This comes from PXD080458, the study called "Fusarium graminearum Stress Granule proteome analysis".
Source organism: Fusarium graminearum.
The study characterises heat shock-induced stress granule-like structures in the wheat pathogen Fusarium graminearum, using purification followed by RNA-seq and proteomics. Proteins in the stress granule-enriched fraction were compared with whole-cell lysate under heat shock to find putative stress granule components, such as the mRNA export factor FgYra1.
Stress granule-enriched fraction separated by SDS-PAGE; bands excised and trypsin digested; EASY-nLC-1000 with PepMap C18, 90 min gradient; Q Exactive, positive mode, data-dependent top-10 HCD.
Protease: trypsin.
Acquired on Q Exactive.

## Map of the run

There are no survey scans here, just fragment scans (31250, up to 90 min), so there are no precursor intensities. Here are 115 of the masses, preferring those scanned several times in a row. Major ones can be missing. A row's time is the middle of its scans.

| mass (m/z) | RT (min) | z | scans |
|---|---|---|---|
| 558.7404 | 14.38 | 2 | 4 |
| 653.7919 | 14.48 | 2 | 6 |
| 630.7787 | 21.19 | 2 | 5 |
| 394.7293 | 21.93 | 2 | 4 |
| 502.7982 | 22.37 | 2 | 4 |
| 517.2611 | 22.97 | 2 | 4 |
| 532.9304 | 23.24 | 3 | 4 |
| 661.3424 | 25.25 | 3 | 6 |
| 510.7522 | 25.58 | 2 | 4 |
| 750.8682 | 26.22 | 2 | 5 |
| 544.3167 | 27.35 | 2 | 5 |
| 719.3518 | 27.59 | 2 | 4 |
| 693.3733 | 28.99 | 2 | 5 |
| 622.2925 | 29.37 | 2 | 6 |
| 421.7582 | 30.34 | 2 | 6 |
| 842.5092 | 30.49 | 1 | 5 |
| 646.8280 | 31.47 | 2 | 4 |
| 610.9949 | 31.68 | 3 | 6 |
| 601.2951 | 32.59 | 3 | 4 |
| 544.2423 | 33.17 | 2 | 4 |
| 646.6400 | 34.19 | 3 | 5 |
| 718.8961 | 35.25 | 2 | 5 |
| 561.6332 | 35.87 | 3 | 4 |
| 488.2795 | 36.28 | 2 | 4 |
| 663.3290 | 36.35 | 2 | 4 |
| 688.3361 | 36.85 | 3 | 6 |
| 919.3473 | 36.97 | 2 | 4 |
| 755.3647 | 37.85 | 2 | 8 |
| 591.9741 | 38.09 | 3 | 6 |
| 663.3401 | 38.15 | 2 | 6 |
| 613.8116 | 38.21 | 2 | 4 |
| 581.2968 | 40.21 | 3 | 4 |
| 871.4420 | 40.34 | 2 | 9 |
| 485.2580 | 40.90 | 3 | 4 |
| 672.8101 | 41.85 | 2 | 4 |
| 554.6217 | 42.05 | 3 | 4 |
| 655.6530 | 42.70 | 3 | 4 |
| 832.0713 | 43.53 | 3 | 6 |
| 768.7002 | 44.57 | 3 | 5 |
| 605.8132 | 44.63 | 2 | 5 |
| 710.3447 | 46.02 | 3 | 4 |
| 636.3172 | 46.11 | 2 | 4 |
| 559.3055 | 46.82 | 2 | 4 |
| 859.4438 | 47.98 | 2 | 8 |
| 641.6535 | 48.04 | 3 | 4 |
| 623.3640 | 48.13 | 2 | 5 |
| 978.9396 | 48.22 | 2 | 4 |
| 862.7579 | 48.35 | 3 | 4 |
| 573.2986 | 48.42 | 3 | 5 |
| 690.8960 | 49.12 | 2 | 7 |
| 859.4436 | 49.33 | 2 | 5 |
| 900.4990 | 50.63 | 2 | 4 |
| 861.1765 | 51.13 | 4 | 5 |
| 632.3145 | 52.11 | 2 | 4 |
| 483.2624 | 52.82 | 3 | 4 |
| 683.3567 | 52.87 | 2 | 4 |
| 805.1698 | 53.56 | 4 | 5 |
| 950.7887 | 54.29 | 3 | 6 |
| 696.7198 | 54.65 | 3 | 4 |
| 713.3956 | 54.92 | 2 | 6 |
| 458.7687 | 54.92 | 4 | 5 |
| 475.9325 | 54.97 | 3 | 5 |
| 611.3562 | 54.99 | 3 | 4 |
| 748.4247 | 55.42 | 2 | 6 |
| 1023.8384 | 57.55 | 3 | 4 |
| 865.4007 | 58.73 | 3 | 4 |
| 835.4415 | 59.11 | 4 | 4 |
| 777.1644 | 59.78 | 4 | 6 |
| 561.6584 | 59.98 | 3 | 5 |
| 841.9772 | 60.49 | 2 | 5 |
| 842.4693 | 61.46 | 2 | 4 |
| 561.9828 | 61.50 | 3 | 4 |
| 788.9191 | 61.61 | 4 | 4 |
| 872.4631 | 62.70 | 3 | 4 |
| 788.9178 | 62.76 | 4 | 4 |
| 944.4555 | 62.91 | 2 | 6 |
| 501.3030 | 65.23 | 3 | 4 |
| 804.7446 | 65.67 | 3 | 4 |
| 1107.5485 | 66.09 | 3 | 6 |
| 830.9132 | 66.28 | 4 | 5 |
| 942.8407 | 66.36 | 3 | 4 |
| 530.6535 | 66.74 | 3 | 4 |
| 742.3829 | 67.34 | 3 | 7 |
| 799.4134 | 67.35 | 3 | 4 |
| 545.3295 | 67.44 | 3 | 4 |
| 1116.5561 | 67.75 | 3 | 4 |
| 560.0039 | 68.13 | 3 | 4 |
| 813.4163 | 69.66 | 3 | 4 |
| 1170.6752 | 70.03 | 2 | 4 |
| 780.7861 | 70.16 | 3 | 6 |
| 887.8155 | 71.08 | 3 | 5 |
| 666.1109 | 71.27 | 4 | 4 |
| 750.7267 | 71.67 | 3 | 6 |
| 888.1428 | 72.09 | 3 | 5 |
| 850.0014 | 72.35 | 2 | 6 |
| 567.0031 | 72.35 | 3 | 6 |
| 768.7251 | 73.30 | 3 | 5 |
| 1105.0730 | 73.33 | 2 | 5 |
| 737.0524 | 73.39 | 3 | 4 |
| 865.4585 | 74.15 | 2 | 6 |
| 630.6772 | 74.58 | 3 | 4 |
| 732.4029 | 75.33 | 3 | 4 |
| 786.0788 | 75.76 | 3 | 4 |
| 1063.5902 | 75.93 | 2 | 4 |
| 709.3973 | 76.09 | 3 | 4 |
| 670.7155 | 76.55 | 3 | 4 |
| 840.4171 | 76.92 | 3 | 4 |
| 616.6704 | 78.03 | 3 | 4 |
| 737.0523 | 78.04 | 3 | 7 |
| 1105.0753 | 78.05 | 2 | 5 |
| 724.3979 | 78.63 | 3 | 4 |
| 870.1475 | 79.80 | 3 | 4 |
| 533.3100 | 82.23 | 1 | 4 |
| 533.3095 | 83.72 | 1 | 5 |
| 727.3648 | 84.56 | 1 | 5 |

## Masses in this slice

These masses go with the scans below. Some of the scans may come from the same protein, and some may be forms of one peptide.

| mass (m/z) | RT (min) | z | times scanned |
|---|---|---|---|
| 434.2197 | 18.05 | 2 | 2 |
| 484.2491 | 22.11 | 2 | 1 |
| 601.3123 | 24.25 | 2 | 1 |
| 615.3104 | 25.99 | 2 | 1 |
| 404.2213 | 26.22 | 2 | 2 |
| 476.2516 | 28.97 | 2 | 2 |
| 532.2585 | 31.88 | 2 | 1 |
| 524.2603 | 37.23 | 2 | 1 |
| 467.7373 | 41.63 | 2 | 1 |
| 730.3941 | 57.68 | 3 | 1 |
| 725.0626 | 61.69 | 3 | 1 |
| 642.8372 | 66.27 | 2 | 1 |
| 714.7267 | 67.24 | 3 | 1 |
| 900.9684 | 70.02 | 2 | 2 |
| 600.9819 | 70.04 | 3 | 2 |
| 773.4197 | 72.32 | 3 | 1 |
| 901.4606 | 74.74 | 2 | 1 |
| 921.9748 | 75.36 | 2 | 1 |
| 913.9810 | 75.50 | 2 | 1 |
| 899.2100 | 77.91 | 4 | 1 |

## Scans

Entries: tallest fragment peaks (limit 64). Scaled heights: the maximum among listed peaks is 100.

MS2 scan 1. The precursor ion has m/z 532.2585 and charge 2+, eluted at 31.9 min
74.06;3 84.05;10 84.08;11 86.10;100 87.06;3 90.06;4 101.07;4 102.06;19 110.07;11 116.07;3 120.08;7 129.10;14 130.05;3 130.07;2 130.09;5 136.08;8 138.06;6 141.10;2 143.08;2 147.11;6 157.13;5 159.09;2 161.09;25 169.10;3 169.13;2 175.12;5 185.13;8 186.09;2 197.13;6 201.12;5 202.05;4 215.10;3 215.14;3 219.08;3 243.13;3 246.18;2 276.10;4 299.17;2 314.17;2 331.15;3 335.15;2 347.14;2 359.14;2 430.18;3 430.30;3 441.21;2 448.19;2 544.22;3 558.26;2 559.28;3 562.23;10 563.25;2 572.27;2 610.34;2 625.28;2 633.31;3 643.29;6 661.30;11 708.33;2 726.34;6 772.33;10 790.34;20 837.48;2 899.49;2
Peak annotations:
86.10 imm L/I
161.09 y2
790.34 b9
102.06 imm E
661.30 b8
772.33 b9-H2O
84.05 imm E-H2O
562.23 b7
185.13 int(IA)
643.29 b8-H2O
726.34 b9-CH4SO
157.13 int(IA-CO)
276.10 b3
90.06 y1
633.31 a8
544.22 b7-H2O
215.14 int(EI-CO)
243.13 int(EI)
219.08 b2
74.06 imm T
430.18 b5-H2O
448.19 b5
347.14 b4
143.08 y2-H2O
441.21 b6-CH4SO
Sequences that fit:
  AM(ox)GATGGVEIAA: high, 99%

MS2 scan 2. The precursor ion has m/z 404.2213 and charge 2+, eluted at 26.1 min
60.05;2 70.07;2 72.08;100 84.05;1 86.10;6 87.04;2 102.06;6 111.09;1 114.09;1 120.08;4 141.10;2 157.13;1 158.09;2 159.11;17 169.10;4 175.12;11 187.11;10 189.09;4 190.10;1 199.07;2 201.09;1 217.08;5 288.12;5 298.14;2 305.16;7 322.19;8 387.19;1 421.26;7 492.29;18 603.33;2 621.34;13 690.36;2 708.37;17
Peak annotations:
72.08 imm V
492.29 y4
159.11 a2
708.37 y6
621.34 y5
175.12 y1
187.11 b2
322.19 y2
421.26 y3
305.16 y2-NH3
102.06 imm E
217.08 int(SE)
288.12 int(SEA)
169.10 b2-H2O
120.08 imm F
189.09 int(SE-CO)
298.14 b3-H2O
158.09 y1-NH3
603.33 y5-H2O
60.05 imm S
199.07 int(SE-H2O)
690.36 y6-H2O
201.09 int(EA)
387.19 b4
84.05 imm E-H2O
Sequences that fit:
  VSEAVFR: high, 99%

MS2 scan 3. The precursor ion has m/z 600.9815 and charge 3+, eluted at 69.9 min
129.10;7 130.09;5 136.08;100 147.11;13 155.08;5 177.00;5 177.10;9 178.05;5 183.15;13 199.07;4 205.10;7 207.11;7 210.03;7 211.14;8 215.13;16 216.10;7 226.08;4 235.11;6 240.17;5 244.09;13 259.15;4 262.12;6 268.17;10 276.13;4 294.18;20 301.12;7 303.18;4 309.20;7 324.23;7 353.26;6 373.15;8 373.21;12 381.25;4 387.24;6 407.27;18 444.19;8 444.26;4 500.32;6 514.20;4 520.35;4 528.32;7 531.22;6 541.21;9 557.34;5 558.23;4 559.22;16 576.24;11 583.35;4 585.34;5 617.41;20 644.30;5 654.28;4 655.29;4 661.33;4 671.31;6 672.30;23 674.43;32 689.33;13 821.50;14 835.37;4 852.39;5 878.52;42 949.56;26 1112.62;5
Peak annotations:
136.08 imm Y
878.52 y8
674.43 y6
949.56 y9
672.30 b7-NH3
617.41 y5
294.18 y2
407.27 y3
559.22 b6-NH3
821.50 y7
689.33 b7
147.11 y1
183.15 int(PI-CO)
244.09 b2
576.24 b6
268.17 int(GPI)
177.10 int(GF-CO)
211.14 int(PI)
205.10 int(GF)
207.11 int(YA-CO)
301.12 b3
216.10 a2
324.23 int(PIL)
129.10 y1-H2O
309.20 y5²⁺
235.11 int(YA)
262.12 int(GFG)
671.31 b7-H2O
155.08 int(GP)
1112.62 y10
130.09 y1-NH3
852.39 b8
381.25 int(GPIL)
276.13 int(FGA)
558.23 b6-H2O
520.35 y4
835.37 b8-NH3
226.08 b2-H2O
Sequences that fit:
  NEGFGALYAGFGPILFK: high, 99%

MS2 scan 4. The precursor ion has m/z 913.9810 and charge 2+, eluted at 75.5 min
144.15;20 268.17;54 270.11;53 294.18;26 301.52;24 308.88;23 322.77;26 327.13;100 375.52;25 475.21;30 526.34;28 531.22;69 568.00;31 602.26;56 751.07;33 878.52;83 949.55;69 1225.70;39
Peak annotations:
327.13 b3
878.52 y8
531.22 b5
949.55 y9
602.26 b6
268.17 int(GPI)
270.11 b2
1225.70 y11
294.18 y2
Sequences that fit:
  (+26)-NEGFGALYAGFGPILFK: low, 40%

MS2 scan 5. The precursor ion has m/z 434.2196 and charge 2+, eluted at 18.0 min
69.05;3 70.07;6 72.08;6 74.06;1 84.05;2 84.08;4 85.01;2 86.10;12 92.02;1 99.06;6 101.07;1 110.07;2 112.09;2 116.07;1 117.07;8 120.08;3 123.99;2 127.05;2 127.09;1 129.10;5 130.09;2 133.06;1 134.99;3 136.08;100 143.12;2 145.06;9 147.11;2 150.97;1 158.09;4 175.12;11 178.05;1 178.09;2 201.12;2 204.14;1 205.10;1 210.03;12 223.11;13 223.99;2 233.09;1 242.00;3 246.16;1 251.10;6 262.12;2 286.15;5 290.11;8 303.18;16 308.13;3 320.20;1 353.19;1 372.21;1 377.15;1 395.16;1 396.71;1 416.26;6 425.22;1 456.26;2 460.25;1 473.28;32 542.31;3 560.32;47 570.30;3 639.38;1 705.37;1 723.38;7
Peak annotations:
136.08 imm Y
560.32 y6
473.28 y5
303.18 y3
223.11 int(SY-CO)
86.10 imm L/I
175.12 y1
145.06 b2
117.07 a2
290.11 b3-H2O
723.38 y7
251.10 int(SY)
416.26 y4
286.15 y3-NH3
158.09 y1-NH3
542.31 y6-H2O
308.13 b3
456.26 y5-NH3
112.09 imm R-NH3
127.05 b2-H2O
425.22 prec-H2O²⁺
246.16 y2
353.19 y7-H2O²⁺
377.15 b4-H2O
396.71 y8-H2O²⁺
233.09 int(SY-H2O)
705.37 y7-H2O
395.16 b4
Sequences that fit:
  GSYSGIGAR: high, 99%

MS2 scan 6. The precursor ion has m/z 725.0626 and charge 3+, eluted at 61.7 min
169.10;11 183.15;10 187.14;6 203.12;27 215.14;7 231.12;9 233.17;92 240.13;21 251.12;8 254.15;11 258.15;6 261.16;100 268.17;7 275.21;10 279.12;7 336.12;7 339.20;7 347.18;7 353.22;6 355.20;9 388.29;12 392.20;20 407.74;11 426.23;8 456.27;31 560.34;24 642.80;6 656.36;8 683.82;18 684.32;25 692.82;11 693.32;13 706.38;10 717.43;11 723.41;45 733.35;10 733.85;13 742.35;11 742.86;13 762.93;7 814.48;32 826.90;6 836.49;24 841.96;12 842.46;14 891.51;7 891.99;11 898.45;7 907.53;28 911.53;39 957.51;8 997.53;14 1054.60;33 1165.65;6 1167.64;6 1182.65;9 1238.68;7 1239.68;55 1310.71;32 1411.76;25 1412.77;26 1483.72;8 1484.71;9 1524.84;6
Peak annotations:
261.16 b2
233.17 a2
1239.68 y11
723.41 y6
1054.60 y9
1310.71 y12
907.53 y8
203.12 int(MV-CO)
1412.77 y13 M+1
1411.76 y13
560.34 y5
836.49 y7
240.13 int(VGT-H2O)
392.20 b3
842.46 y16²⁺ M+1
388.29 y3
841.96 y16²⁺
706.38 y13²⁺
275.21 y2
231.12 int(MV)
1182.65 y10
251.12 int(FM-CO)
215.14 int(TL)
336.12 int(YGD)
279.12 int(FM)
762.93 y14²⁺
1524.84 y14
187.14 int(TL-CO)
258.15 int(VGT)
Sequences that fit:
  LFMVGTLTAGQFAIYGDLKK: high, 99%

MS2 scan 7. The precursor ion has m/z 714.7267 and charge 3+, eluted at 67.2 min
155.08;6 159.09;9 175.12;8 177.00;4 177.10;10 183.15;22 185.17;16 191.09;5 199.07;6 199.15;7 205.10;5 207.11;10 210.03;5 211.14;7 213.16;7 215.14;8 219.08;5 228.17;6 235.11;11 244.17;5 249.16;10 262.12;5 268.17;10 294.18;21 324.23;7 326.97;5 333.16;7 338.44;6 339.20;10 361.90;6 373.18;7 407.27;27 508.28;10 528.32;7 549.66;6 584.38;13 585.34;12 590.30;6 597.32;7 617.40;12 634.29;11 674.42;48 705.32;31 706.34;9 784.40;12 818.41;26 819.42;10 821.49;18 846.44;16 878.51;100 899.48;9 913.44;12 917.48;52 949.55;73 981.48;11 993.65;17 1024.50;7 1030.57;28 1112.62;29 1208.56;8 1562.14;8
Compared with scan 3, the neutral mass is about 341.24 Da heavier. Shared peaks include scan 3's y2, y3, y5, y6, y7, y8, y9 and y10. Shifted by that mass: that scan's b6 to 917.48 (b9 here), b7 to 1030.57 (b10 here).
Peak annotations:
878.51 y8
949.55 y9
917.48 b9
674.42 y6
1112.62 y10
1030.57 b10
407.27 y3
183.15 int(PI-CO)
294.18 y2
821.49 y7
846.44 b8
185.17 a2
617.40 y5
235.11 int(YA)
268.17 int(GPI)
207.11 int(YA-CO)
177.10 int(GF-CO)
899.48 b9-H2O
333.16 int(GFGA)
213.16 b2
597.32 b11²⁺
324.23 b3-NH3
211.14 int(PI)
228.17 int(VK)
155.08 int(GP)
262.12 int(GFG)
205.10 int(GF)
Sequences that fit:
  IVKN(deam)EGFGALYAGFGPILFK: fairly high, 90%

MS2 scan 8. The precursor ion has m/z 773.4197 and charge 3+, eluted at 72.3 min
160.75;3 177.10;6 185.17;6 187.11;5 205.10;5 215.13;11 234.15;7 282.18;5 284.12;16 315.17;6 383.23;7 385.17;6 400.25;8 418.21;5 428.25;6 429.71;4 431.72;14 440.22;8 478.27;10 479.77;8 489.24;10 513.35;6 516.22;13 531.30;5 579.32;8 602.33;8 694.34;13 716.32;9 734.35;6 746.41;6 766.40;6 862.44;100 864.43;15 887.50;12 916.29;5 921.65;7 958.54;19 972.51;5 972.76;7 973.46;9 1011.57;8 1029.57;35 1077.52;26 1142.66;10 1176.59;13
Peak annotations:
862.44 y8
1029.57 b12
1077.52 y10
958.54 b11
284.12 int(PAD)
431.72 y8²⁺
694.34 y6
1176.59 y11
516.22 int(PADTM)
887.50 b10
478.27 y4
1142.66 b13
973.46 y9-NH3
1011.57 b12-H2O
400.25 a5
579.32 y5
234.15 y2
315.17 b4
428.25 b5
385.17 int(PADT)
177.10 int(GF-CO)
205.10 int(GF)
187.11 int(VS)
Sequences that fit:
  LGSGLIAGFAAAIVSQPADTMLSK: high, 99%

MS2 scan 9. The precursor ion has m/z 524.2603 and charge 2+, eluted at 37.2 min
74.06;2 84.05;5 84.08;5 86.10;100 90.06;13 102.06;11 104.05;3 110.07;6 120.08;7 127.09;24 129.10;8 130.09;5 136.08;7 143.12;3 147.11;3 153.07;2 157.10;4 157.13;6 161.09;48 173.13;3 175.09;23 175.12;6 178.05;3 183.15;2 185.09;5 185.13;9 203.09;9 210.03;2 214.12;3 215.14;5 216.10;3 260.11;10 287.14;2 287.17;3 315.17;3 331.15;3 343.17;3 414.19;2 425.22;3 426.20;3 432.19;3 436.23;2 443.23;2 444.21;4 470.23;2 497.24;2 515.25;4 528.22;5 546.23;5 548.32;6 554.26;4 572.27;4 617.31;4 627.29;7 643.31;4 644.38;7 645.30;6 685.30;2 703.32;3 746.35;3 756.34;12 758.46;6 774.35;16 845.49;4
Relative to scan 1, this peptide measures about 16.00 Da lighter. Recurring here: scan 1's y1 and y2. Shifted by that mass: scan 1's b2 to 203.09, b3 to 260.11, b4 to 331.15, b5 to 432.19, b7 to 546.23.
Peak annotations:
86.10 imm L/I
161.09 y2
175.09 a2
774.35 b9
90.06 y1
756.34 b9-H2O
102.06 imm E
260.11 b3
185.13 int(IA)
203.09 b2
129.10 int(GV-CO)
627.29 b8-H2O
157.13 int(IA-CO)
645.30 b8
84.05 imm E-H2O
546.23 b7
528.22 b7-H2O
617.31 a8
157.10 int(GV)
432.19 b5
104.05 imm M
331.15 b4
214.12 int(GGV)
315.17 int(TGGV)
216.10 int(TGG)
746.35 a9
74.06 imm T
287.14 int(GATG)
Sequences that fit:
  AMGATGGVEIAA: high, 99%

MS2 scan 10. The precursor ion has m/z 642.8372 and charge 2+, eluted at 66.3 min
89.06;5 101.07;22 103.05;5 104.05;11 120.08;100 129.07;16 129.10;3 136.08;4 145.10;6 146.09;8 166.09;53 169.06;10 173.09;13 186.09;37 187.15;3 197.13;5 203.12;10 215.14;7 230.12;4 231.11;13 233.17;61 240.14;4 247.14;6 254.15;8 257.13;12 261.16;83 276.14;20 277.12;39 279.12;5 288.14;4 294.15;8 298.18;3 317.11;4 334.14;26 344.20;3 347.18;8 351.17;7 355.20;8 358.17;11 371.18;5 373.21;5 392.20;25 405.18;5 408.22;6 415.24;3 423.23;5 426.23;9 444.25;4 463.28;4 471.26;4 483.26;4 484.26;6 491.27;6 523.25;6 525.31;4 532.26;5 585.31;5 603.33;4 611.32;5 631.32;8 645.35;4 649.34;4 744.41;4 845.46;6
Against scan 6, the neutral mass is about 888.51 Da lighter. Recurring here: scan 6's b2 and b3. Shifted by that mass: that scan's y9 to 166.09 (y1 here), y10 to 294.15 (y2 here), y11 to 351.17 (y3 here), y13 to 523.25 (y5 here).
Peak annotations:
120.08 imm F
261.16 b2
233.17 a2
166.09 y1
277.12 y2-NH3
186.09 int(GQ)
334.14 y3-NH3
392.20 b3
101.07 imm Q
276.14 y2-H2O
129.07 int(AG)
173.09 int(TA)
231.11 int(MV)
257.13 int(AGQ)
104.05 imm M
358.17 int(TAGQ)
203.12 int(MV-CO)
294.15 y2
631.32 b6-H2O
215.14 int(TL)
351.17 y3
145.10 int(TA-CO)
523.25 y5
491.27 b4
845.46 b8-H2O
279.12 int(FM)
373.21 int(GTLT)
405.18 y4-NH3
197.13 int(TL-H2O)
744.41 b7-H2O
288.14 int(MVG)
230.12 int(TAG)
463.28 a4
649.34 b6
187.15 int(TL-CO)
Sequences that fit:
  LFMVGTLTAGQF: high, 99%

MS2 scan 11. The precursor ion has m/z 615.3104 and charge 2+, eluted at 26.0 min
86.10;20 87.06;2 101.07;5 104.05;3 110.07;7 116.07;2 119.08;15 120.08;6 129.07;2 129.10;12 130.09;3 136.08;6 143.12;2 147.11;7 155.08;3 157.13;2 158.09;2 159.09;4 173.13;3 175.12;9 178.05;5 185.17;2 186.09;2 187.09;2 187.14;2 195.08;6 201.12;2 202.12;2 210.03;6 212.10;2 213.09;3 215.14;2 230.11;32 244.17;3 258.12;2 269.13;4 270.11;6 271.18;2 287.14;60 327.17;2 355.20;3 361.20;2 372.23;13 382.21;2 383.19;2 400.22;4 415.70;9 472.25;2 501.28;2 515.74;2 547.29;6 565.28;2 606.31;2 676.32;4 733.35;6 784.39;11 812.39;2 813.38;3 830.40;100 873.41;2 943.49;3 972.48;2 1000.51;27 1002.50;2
Peak annotations:
830.40 y8
287.14 b3
230.11 b2
1000.51 y10
86.10 imm L/I
372.23 a4
175.12 y1
415.70 y8²⁺
547.29 y5
733.35 y7
270.11 b3-NH3
101.07 imm Q
400.22 b4
269.13 b3-H2O
676.32 y6
813.38 y8-NH3
213.09 b2-NH3
943.49 y9
155.08 int(PG)
173.13 int(TV-CO)
201.12 int(TV)
212.10 b2-H2O
186.09 int(QG)
606.31 prec-H2O²⁺
382.21 b4-H2O
812.39 y8-H2O
158.09 y1-NH3
202.12 a2
472.25 y9²⁺
383.19 b4-NH3
Sequences that fit:
  TQGLPGEGTVS(fo)R: medium, 65%
  TQGLPGEGT(fo)VSR: very low, 20%
Positional isomers that this scan does not fully resolve.

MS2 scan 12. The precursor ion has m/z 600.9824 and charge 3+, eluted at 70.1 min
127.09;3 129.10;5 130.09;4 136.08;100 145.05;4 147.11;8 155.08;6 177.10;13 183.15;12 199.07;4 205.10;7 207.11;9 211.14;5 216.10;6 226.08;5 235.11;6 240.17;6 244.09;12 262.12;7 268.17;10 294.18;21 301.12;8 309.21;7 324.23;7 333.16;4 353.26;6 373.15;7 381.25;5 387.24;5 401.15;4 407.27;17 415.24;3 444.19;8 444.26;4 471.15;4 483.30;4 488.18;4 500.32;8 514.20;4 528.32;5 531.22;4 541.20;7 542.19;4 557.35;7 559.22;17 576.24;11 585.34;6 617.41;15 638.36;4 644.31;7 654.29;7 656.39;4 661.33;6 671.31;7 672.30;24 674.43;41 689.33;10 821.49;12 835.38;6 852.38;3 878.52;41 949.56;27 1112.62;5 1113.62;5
The same precursor as scan 3 and at about the same time. Recurring here: scan 3's y3, y5, y5²⁺, y6, y7, y8, y9 and y10.
Peak annotations:
136.08 imm Y
674.43 y6
878.52 y8
949.56 y9
672.30 b7-NH3
294.18 y2
559.22 b6-NH3
407.27 y3
617.41 y5
177.10 int(GF-CO)
244.09 b2
821.49 y7
183.15 int(PI-CO)
576.24 b6
689.33 b7
268.17 int(GPI)
207.11 int(YA-CO)
147.11 y1
301.12 b3
324.23 int(PIL)
262.12 int(GFG)
671.31 b7-H2O
205.10 int(GF)
309.21 y5²⁺
216.10 a2
155.08 int(GP)
661.33 a7
235.11 int(YA)
381.25 int(GPIL)
1113.62 y10 M+1
1112.62 y10
226.08 b2-H2O
211.14 int(PI)
129.10 y1-H2O
130.09 y1-NH3
333.16 int(GFGA)
488.18 b5-NH3
127.09 int(GP-CO)
415.24 int(FGPI)
Sequences that fit:
  NEGFGALYAGFGPILFK: high, 99%

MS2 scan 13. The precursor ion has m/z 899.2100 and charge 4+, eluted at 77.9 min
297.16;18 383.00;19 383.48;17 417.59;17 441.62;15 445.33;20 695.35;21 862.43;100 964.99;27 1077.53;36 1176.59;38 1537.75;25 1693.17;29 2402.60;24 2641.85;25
Compared with scan 8, this peptide measures about 1275.57 Da heavier. Shared peaks include scan 8's y8, y10 and y11.
Peak annotations:
862.43 y8
1176.59 y11
1077.53 y10
695.35 b13²⁺
297.16 int(QPA)
Sequences that fit:
  KDLSDGM(ox)QTVANLGSGLIAGFAAAIVSQPADTMLSK: low, 60%

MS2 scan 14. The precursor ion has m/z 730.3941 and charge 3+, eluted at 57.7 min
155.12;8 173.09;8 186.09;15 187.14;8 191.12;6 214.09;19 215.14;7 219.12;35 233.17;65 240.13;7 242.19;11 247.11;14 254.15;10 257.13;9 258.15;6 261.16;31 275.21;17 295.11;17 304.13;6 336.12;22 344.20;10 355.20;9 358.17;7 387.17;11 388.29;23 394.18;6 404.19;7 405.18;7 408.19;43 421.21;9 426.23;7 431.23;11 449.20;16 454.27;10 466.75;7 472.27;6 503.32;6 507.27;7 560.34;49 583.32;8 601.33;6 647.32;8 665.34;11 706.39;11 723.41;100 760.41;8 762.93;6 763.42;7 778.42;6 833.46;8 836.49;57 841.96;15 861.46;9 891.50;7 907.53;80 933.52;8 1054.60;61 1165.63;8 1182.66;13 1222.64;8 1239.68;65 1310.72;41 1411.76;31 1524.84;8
Against scan 6, the neutral mass is about 15.99 Da heavier. Recurring here: that scan's y10, y11, y12, y13, y13²⁺, y14, y14²⁺ and y16²⁺. Moved by the same mass: that scan's b3 to 408.19.
Peak annotations:
723.41 y6
907.53 y8
1239.68 y11
233.17 a2
1054.60 y9
836.49 y7
560.34 y5
408.19 b3
1310.72 y12
219.12 int(M(ox)V-CO)
261.16 b2
1411.76 y13
388.29 y3
336.12 int(YGD)
275.21 y2
295.11 int(FM(ox))
449.20 int(IYGD)
186.09 int(GQ)
841.96 y16²⁺
247.11 int(M(ox)V)
1182.66 y10
242.19 int(LK)
706.39 y13²⁺
665.34 b6
454.27 y8²⁺
344.20 b3-CH4SO
257.13 int(AGQ)
861.46 b8-H2O
173.09 int(TA)
1222.64 y11-NH3
647.32 b6-H2O
760.41 b7-H2O
187.14 int(TL-CO)
1165.63 y10-NH3
1524.84 y14
583.32 y10-NH3²⁺
833.46 y16-NH3²⁺
891.50 y17²⁺
404.19 int(AGQF)
240.13 int(VGT-H2O)
405.18 int(M(ox)VGT)
215.14 int(TL)
358.17 int(TAGQ)
507.27 b4
762.93 y14²⁺
601.33 b6-CH4SO
503.32 y4
304.13 int(M(ox)VG)
778.42 b7
258.15 int(VGT)
Sequences that fit:
  LFM(ox)VGTLTAGQFAIYGDLKK: high, 99%

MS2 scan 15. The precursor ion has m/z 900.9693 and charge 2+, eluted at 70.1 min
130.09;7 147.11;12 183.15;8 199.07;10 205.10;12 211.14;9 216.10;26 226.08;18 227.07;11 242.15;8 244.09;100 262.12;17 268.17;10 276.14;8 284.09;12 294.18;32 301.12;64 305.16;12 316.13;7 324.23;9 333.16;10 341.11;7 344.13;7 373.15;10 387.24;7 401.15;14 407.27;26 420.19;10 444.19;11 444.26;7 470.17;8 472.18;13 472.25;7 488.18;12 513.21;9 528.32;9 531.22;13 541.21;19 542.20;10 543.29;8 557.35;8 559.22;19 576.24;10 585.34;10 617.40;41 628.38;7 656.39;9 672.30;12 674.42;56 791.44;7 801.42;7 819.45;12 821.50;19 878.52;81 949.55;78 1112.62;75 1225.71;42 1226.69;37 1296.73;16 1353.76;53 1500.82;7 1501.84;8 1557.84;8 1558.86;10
The same neutral mass as scan 12, in a different charge state and at about the same time. Shared peaks include scan 12's y2, y3, y5, y6, y7, y8, y9 and y10.
Peak annotations:
244.09 b2
878.52 y8
949.55 y9
1112.62 y10
301.12 b3
674.42 y6
1353.76 y13
1225.71 y11
617.40 y5
294.18 y2
407.27 y3
216.10 a2
559.22 b6-NH3
821.50 y7
226.08 b2-H2O
262.12 int(GFG)
1296.73 y12
672.30 b7-NH3
284.09 b3-NH3
147.11 y1
205.10 int(GF)
488.18 b5-NH3
227.07 b2-NH3
333.16 int(GFGA)
576.24 b6
268.17 int(GPI)
1558.86 y15 M+1
324.23 int(PIL)
211.14 int(PI)
183.15 int(PI-CO)
276.14 int(FGA)
1557.84 y15
242.15 int(GAL)
130.09 y1-NH3
1500.82 y14
Sequences that fit:
  NEGFGALYAGFGPILFK: high, 99%

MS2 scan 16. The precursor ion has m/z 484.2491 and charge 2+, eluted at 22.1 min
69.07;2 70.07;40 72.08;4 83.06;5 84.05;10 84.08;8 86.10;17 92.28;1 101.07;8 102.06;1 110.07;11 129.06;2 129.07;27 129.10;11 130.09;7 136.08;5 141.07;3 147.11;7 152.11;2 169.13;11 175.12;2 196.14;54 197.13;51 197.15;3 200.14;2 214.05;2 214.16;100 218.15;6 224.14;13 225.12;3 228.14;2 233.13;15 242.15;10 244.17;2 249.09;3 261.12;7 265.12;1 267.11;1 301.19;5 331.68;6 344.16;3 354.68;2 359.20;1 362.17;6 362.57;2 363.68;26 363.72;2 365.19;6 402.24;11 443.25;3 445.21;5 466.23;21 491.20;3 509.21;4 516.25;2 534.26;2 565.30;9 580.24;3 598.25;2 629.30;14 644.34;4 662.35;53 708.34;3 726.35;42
Peak annotations:
214.16 a2
662.35 y6-CH4SO
726.35 y6
70.07 imm P
363.68 y6²⁺
466.23 y4
86.10 imm L/I
233.13 int(PY-CO)
629.30 y5
224.14 b2-H2O
402.24 y4-CH4SO
129.10 y1-H2O
84.05 imm Q-NH3
242.15 b2
565.30 y5-CH4SO
84.08 imm K-NH3
101.07 a1
147.11 y1
261.12 int(PY)
130.09 y1-NH3
362.17 int(PYT)
365.19 y3
331.68 y6-CH4SO²⁺
218.15 y2
301.19 y3-CH4SO
136.08 imm Y
509.21 int(PYTM(ox))
249.09 int(TM(ox))
225.12 b2-NH3
580.24 int(PYTM(ox)A)
708.34 y6-H2O
344.16 int(PYT-H2O)
200.14 y2-H2O
354.68 y6-H2O²⁺
265.12 int(YT)
Sequences that fit:
  QIPYTM(ox)AK: high, 99%

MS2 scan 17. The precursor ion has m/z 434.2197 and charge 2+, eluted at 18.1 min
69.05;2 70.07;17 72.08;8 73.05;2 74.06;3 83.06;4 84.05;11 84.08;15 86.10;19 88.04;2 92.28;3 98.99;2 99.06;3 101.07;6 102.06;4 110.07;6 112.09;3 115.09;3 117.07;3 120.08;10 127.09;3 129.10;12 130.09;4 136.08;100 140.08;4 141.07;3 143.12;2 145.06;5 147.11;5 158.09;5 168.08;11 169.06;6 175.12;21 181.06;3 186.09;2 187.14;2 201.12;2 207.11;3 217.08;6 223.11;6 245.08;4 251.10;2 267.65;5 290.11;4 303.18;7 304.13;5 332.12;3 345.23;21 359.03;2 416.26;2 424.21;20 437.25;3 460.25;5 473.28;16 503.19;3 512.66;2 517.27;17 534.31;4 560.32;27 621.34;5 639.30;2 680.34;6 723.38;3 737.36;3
Same precursor as scan 5 and at about the same time. The peaks in common include scan 5's b2, y1, y3, y4, y5, y6 and y7.
Peak annotations:
136.08 imm Y
560.32 y6
175.12 y1
86.10 imm L/I
473.28 y5
303.18 y3
223.11 int(SY-CO)
145.06 b2
158.09 y1-NH3
290.11 b3-H2O
723.38 y7
117.07 a2
112.09 imm R-NH3
416.26 y4
251.10 int(SY)
Sequences that fit:
  GSYSGIGAR: high, 99%

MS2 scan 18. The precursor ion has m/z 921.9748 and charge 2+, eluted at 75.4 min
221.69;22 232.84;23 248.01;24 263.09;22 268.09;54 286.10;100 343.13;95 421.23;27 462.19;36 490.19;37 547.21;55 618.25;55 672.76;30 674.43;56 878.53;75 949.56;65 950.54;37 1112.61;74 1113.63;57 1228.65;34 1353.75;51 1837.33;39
Compared with scan 12, this peptide measures about 42.01 Da heavier. The peaks in common include that scan's y6, y8, y9 and y10. Moved by the same mass: scan 12's b2 to 286.10, b3 to 343.13, b6 to 618.25.
Peak annotations:
286.10 b2
343.13 b3
878.53 y8
1112.61 y10
949.56 y9
674.43 y6
618.25 b6
547.21 b5
268.09 b2-H2O
1353.75 y13
490.19 b4
Sequences that fit:
  (ac)-NEGFGALYAGFGPILFK: fairly high, 90%

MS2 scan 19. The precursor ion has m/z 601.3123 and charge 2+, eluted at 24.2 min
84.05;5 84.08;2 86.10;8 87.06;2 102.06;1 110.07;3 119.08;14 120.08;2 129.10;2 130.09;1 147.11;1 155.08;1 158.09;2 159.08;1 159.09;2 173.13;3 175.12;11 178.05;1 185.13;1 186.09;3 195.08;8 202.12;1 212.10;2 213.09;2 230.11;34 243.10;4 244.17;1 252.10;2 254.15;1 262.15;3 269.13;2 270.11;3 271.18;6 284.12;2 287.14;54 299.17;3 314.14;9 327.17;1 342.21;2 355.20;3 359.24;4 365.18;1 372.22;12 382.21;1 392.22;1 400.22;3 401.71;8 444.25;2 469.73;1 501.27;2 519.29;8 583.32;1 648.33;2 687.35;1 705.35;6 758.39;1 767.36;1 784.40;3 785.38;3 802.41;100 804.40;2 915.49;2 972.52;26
Peak annotations:
802.41 y8
287.14 b3
230.11 b2
972.52 y10
372.22 a4
175.12 y1
86.10 imm L/I
401.71 y8²⁺
519.29 y5
705.35 y7
84.05 imm E-H2O
400.22 b4
785.38 y8-NH3
784.40 y8-H2O
270.11 b3-NH3
186.09 int(QG)
262.15 y2
299.17 int(QGL)
915.49 y9
648.33 y6
158.09 y1-NH3
212.10 b2-H2O
213.09 b2-NH3
284.12 int(PGE)
269.13 b3-H2O
382.21 b4-H2O
102.06 imm E
202.12 a2
687.35 y7-H2O
155.08 int(PG)
159.08 int(GT)
Sequences that fit:
  TQGLPGEGTVSR: high, 99%

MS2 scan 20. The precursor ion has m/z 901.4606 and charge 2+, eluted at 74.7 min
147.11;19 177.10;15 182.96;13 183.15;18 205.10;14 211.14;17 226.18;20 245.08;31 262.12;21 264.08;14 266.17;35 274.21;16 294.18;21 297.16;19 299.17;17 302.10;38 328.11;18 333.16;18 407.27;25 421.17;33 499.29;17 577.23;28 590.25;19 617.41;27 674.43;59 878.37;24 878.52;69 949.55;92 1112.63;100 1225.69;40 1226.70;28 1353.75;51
Relative to scan 12, this peptide measures about 0.98 Da heavier. Shared peaks include that scan's y1, y2, y3, y5, y6, y8, y9 and y10. Shifted by that mass: scan 12's b2 to 245.08, b3 to 302.10, b6 to 577.23.
Peak annotations:
1112.63 y10
949.55 y9
878.52 y8
674.43 y6
1353.75 y13
1225.69 y11
302.10 b3
245.08 b2
577.23 b6
617.41 y5
407.27 y3
262.12 int(GFG)
294.18 y2
147.11 y1
333.16 int(GFGA)
183.15 int(PI-CO)
211.14 int(PI)
177.10 int(GF-CO)
205.10 int(GF)
Sequences that fit:
  N(deam)EGFGALYAGFGPILFK: high, 98%

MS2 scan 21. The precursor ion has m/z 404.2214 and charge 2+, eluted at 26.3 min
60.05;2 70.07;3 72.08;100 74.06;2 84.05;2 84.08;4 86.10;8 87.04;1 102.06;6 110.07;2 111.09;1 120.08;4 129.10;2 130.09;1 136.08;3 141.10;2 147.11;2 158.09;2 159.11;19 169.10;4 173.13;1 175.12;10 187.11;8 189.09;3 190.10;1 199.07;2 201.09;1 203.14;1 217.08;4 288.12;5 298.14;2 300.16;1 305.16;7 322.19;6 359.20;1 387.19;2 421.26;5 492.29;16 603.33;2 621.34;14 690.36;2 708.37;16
Same precursor as scan 2 and at about the same time. Recurring here: scan 2's b2, b4, y1, y2, y3, y4, y5 and y6.
Peak annotations:
72.08 imm V
159.11 a2
492.29 y4
708.37 y6
621.34 y5
175.12 y1
187.11 b2
305.16 y2-NH3
322.19 y2
102.06 imm E
421.26 y3
288.12 int(SEA)
169.10 b2-H2O
217.08 int(SE)
120.08 imm F
189.09 int(SE-CO)
298.14 b3-H2O
60.05 imm S
690.36 y6-H2O
158.09 y1-NH3
199.07 int(SE-H2O)
603.33 y5-H2O
387.19 b4
84.05 imm E-H2O
201.09 int(EA)
300.16 int(EAV)
359.20 a4
Sequences that fit:
  VSEAVFR: high, 99%

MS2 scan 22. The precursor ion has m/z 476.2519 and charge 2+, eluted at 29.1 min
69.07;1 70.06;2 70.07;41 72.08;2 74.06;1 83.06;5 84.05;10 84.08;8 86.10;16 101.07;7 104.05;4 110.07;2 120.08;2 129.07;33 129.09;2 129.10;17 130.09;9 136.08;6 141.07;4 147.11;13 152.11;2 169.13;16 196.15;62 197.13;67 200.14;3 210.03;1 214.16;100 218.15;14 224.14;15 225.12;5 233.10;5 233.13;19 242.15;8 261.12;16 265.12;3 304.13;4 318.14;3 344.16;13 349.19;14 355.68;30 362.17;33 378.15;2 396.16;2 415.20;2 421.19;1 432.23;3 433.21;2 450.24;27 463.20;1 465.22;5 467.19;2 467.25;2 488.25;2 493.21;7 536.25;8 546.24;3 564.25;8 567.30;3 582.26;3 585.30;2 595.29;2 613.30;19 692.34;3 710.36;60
Compared with scan 16, the neutral mass is about 15.99 Da lighter. Recurring here: that scan's b2, y1 and y2. Moved by the same mass, divided by the ion's charge: scan 16's y3 to 349.19, y4 to 450.24, y5 to 613.30, y6 to 710.36, y6²⁺ to 355.68.
Peak annotations:
214.16 a2
710.36 y6
70.07 imm P
362.17 int(PYT)
355.68 y6²⁺
450.24 y4
613.30 y5
233.13 int(PY-CO)
129.10 y1-H2O
261.12 int(PY)
86.10 imm L/I
224.14 b2-H2O
349.19 y3
218.15 y2
147.11 y1
344.16 int(PYT-H2O)
84.05 imm Q-NH3
130.09 y1-NH3
84.08 imm K-NH3
242.15 b2
564.25 int(PYTMA)
493.21 int(PYTM)
101.07 a1
136.08 imm Y
233.10 int(TM)
225.12 b2-NH3
304.13 int(TMA)
104.05 imm M
200.14 y2-H2O
692.34 y6-H2O
265.12 int(YT)
432.23 y4-H2O
467.19 int(YTMA)
378.15 int(YTM-H2O)
585.30 b5-H2O
396.16 int(YTM)
433.21 y4-NH3
467.25 prec-H2O²⁺
595.29 y5-H2O
74.06 imm T
Sequences that fit:
  QIPYTMAK: high, 99%

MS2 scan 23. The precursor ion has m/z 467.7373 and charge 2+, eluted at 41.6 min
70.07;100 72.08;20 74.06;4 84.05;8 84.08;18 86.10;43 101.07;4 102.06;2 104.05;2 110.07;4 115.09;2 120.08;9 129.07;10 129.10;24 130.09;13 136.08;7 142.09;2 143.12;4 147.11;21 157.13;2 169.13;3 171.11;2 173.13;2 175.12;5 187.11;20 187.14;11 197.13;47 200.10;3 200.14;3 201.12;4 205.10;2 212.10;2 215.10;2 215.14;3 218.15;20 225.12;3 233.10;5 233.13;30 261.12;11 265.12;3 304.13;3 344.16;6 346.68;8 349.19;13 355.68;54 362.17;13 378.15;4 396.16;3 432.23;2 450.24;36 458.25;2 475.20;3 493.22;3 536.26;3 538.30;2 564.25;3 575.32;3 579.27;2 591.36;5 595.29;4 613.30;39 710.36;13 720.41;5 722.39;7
Against scan 22, this peptide measures about 17.03 Da lighter. Recurring here: that scan's y1, y2, y3, y4, y5, y6 and y6²⁺. Moved by the same mass: scan 22's b2 to 225.12.
Peak annotations:
70.07 imm P
355.68 y6²⁺
197.13 a2
86.10 imm L/I
613.30 y5
450.24 y4
233.13 int(PY-CO)
129.10 y1-H2O
147.11 y1
218.15 y2
84.08 imm K-NH3
362.17 int(PYT)
710.36 y6
349.19 y3
130.09 y1-NH3
261.12 int(PY)
84.05 a1
346.68 y6-H2O²⁺
136.08 imm Y
344.16 int(PYT-H2O)
233.10 int(TM)
378.15 int(YTM-H2O)
595.29 y5-H2O
74.06 imm T
201.12 y2-NH3
101.07 imm Q
200.14 y2-H2O
265.12 int(YT)
225.12 b2
304.13 int(TMA)
493.22 int(PYTM)
564.25 int(PYTMA)
396.16 int(YTM)
104.05 imm M
205.10 int(TM-CO)
432.23 y4-H2O
Sequences that fit:
  (pyro)-QIPYTMAK: high, 99%

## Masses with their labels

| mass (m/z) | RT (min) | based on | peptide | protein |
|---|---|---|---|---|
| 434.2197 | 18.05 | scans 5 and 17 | GSYSGIGAR | Mitochondrial phosphate carrier protein (A0A4U9EVN5) |
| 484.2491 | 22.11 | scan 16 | QIPYTM(ox)AK | Mitochondrial phosphate carrier protein (A0A4U9EVN5) |
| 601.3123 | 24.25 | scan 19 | TQGLPGEGTVSR | Mitochondrial phosphate carrier protein (A0A4U9EVN5) |
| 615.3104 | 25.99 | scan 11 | TQGLPGEGTVS(fo)R (site uncertain) | Mitochondrial phosphate carrier protein (A0A4U9EVN5) |
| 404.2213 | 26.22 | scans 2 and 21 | VSEAVFR | Mitochondrial phosphate carrier protein (A0A4U9EVN5) |
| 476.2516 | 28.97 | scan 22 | QIPYTMAK | Mitochondrial phosphate carrier protein (A0A4U9EVN5) |
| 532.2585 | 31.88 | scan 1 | AM(ox)GATGGVEIAA | Mitochondrial phosphate carrier protein (A0A4U9EVN5) |
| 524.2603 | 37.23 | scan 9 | AMGATGGVEIAA | Mitochondrial phosphate carrier protein (A0A4U9EVN5) |
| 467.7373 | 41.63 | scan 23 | (pyro)-QIPYTMAK | Mitochondrial phosphate carrier protein (A0A4U9EVN5) |
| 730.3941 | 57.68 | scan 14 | LFM(ox)VGTLTAGQFAIYGDLKK | Mitochondrial phosphate carrier protein (A0A4U9EVN5) |
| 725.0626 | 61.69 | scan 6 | LFMVGTLTAGQFAIYGDLKK | Mitochondrial phosphate carrier protein (A0A4U9EVN5) |
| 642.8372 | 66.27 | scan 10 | LFMVGTLTAGQF | Mitochondrial phosphate carrier protein (A0A4U9EVN5) |
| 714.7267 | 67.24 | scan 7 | IVKN(deam)EGFGALYAGFGPILFK | Mitochondrial phosphate carrier protein (A0A4U9EVN5) |
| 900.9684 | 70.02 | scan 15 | NEGFGALYAGFGPILFK | Mitochondrial phosphate carrier protein (A0A4U9EVN5) |
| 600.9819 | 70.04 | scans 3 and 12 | NEGFGALYAGFGPILFK | Mitochondrial phosphate carrier protein (A0A4U9EVN5) |
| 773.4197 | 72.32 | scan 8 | LGSGLIAGFAAAIVSQPADTMLSK | Mitochondrial phosphate carrier protein (A0A4U9EVN5) |
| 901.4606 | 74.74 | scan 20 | N(deam)EGFGALYAGFGPILFK | Mitochondrial phosphate carrier protein (A0A4U9EVN5) |
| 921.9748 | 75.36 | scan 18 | (ac)-NEGFGALYAGFGPILFK | Mitochondrial phosphate carrier protein (A0A4U9EVN5) |
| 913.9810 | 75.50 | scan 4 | (+26)-NEGFGALYAGFGPILFK (only a guess) | Mitochondrial phosphate carrier protein (A0A4U9EVN5), if the peptide is right |
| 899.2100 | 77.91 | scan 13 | KDLSDGM(ox)QTVANLGSGLIAGFAAAIVSQPADTMLSK (uncertain) | Mitochondrial phosphate carrier protein (A0A4U9EVN5), if the peptide is right |

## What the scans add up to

- Scans 1, 2, 3, 5, 6, 7, 8, 9, 10, 11, 12, 14, 15, 16, 17, 18, 19, 20, 21, 22 and 23: 10 peptides of Mitochondrial phosphate carrier protein (FUG_LOCUS55219, A0A4U9EVN5, Gibberella zeae). These scans cover residues 222-249, 256-262, 279-302, 306-317 and 329-369 of its 369 residues. Scans 4 and 13 may belong here too.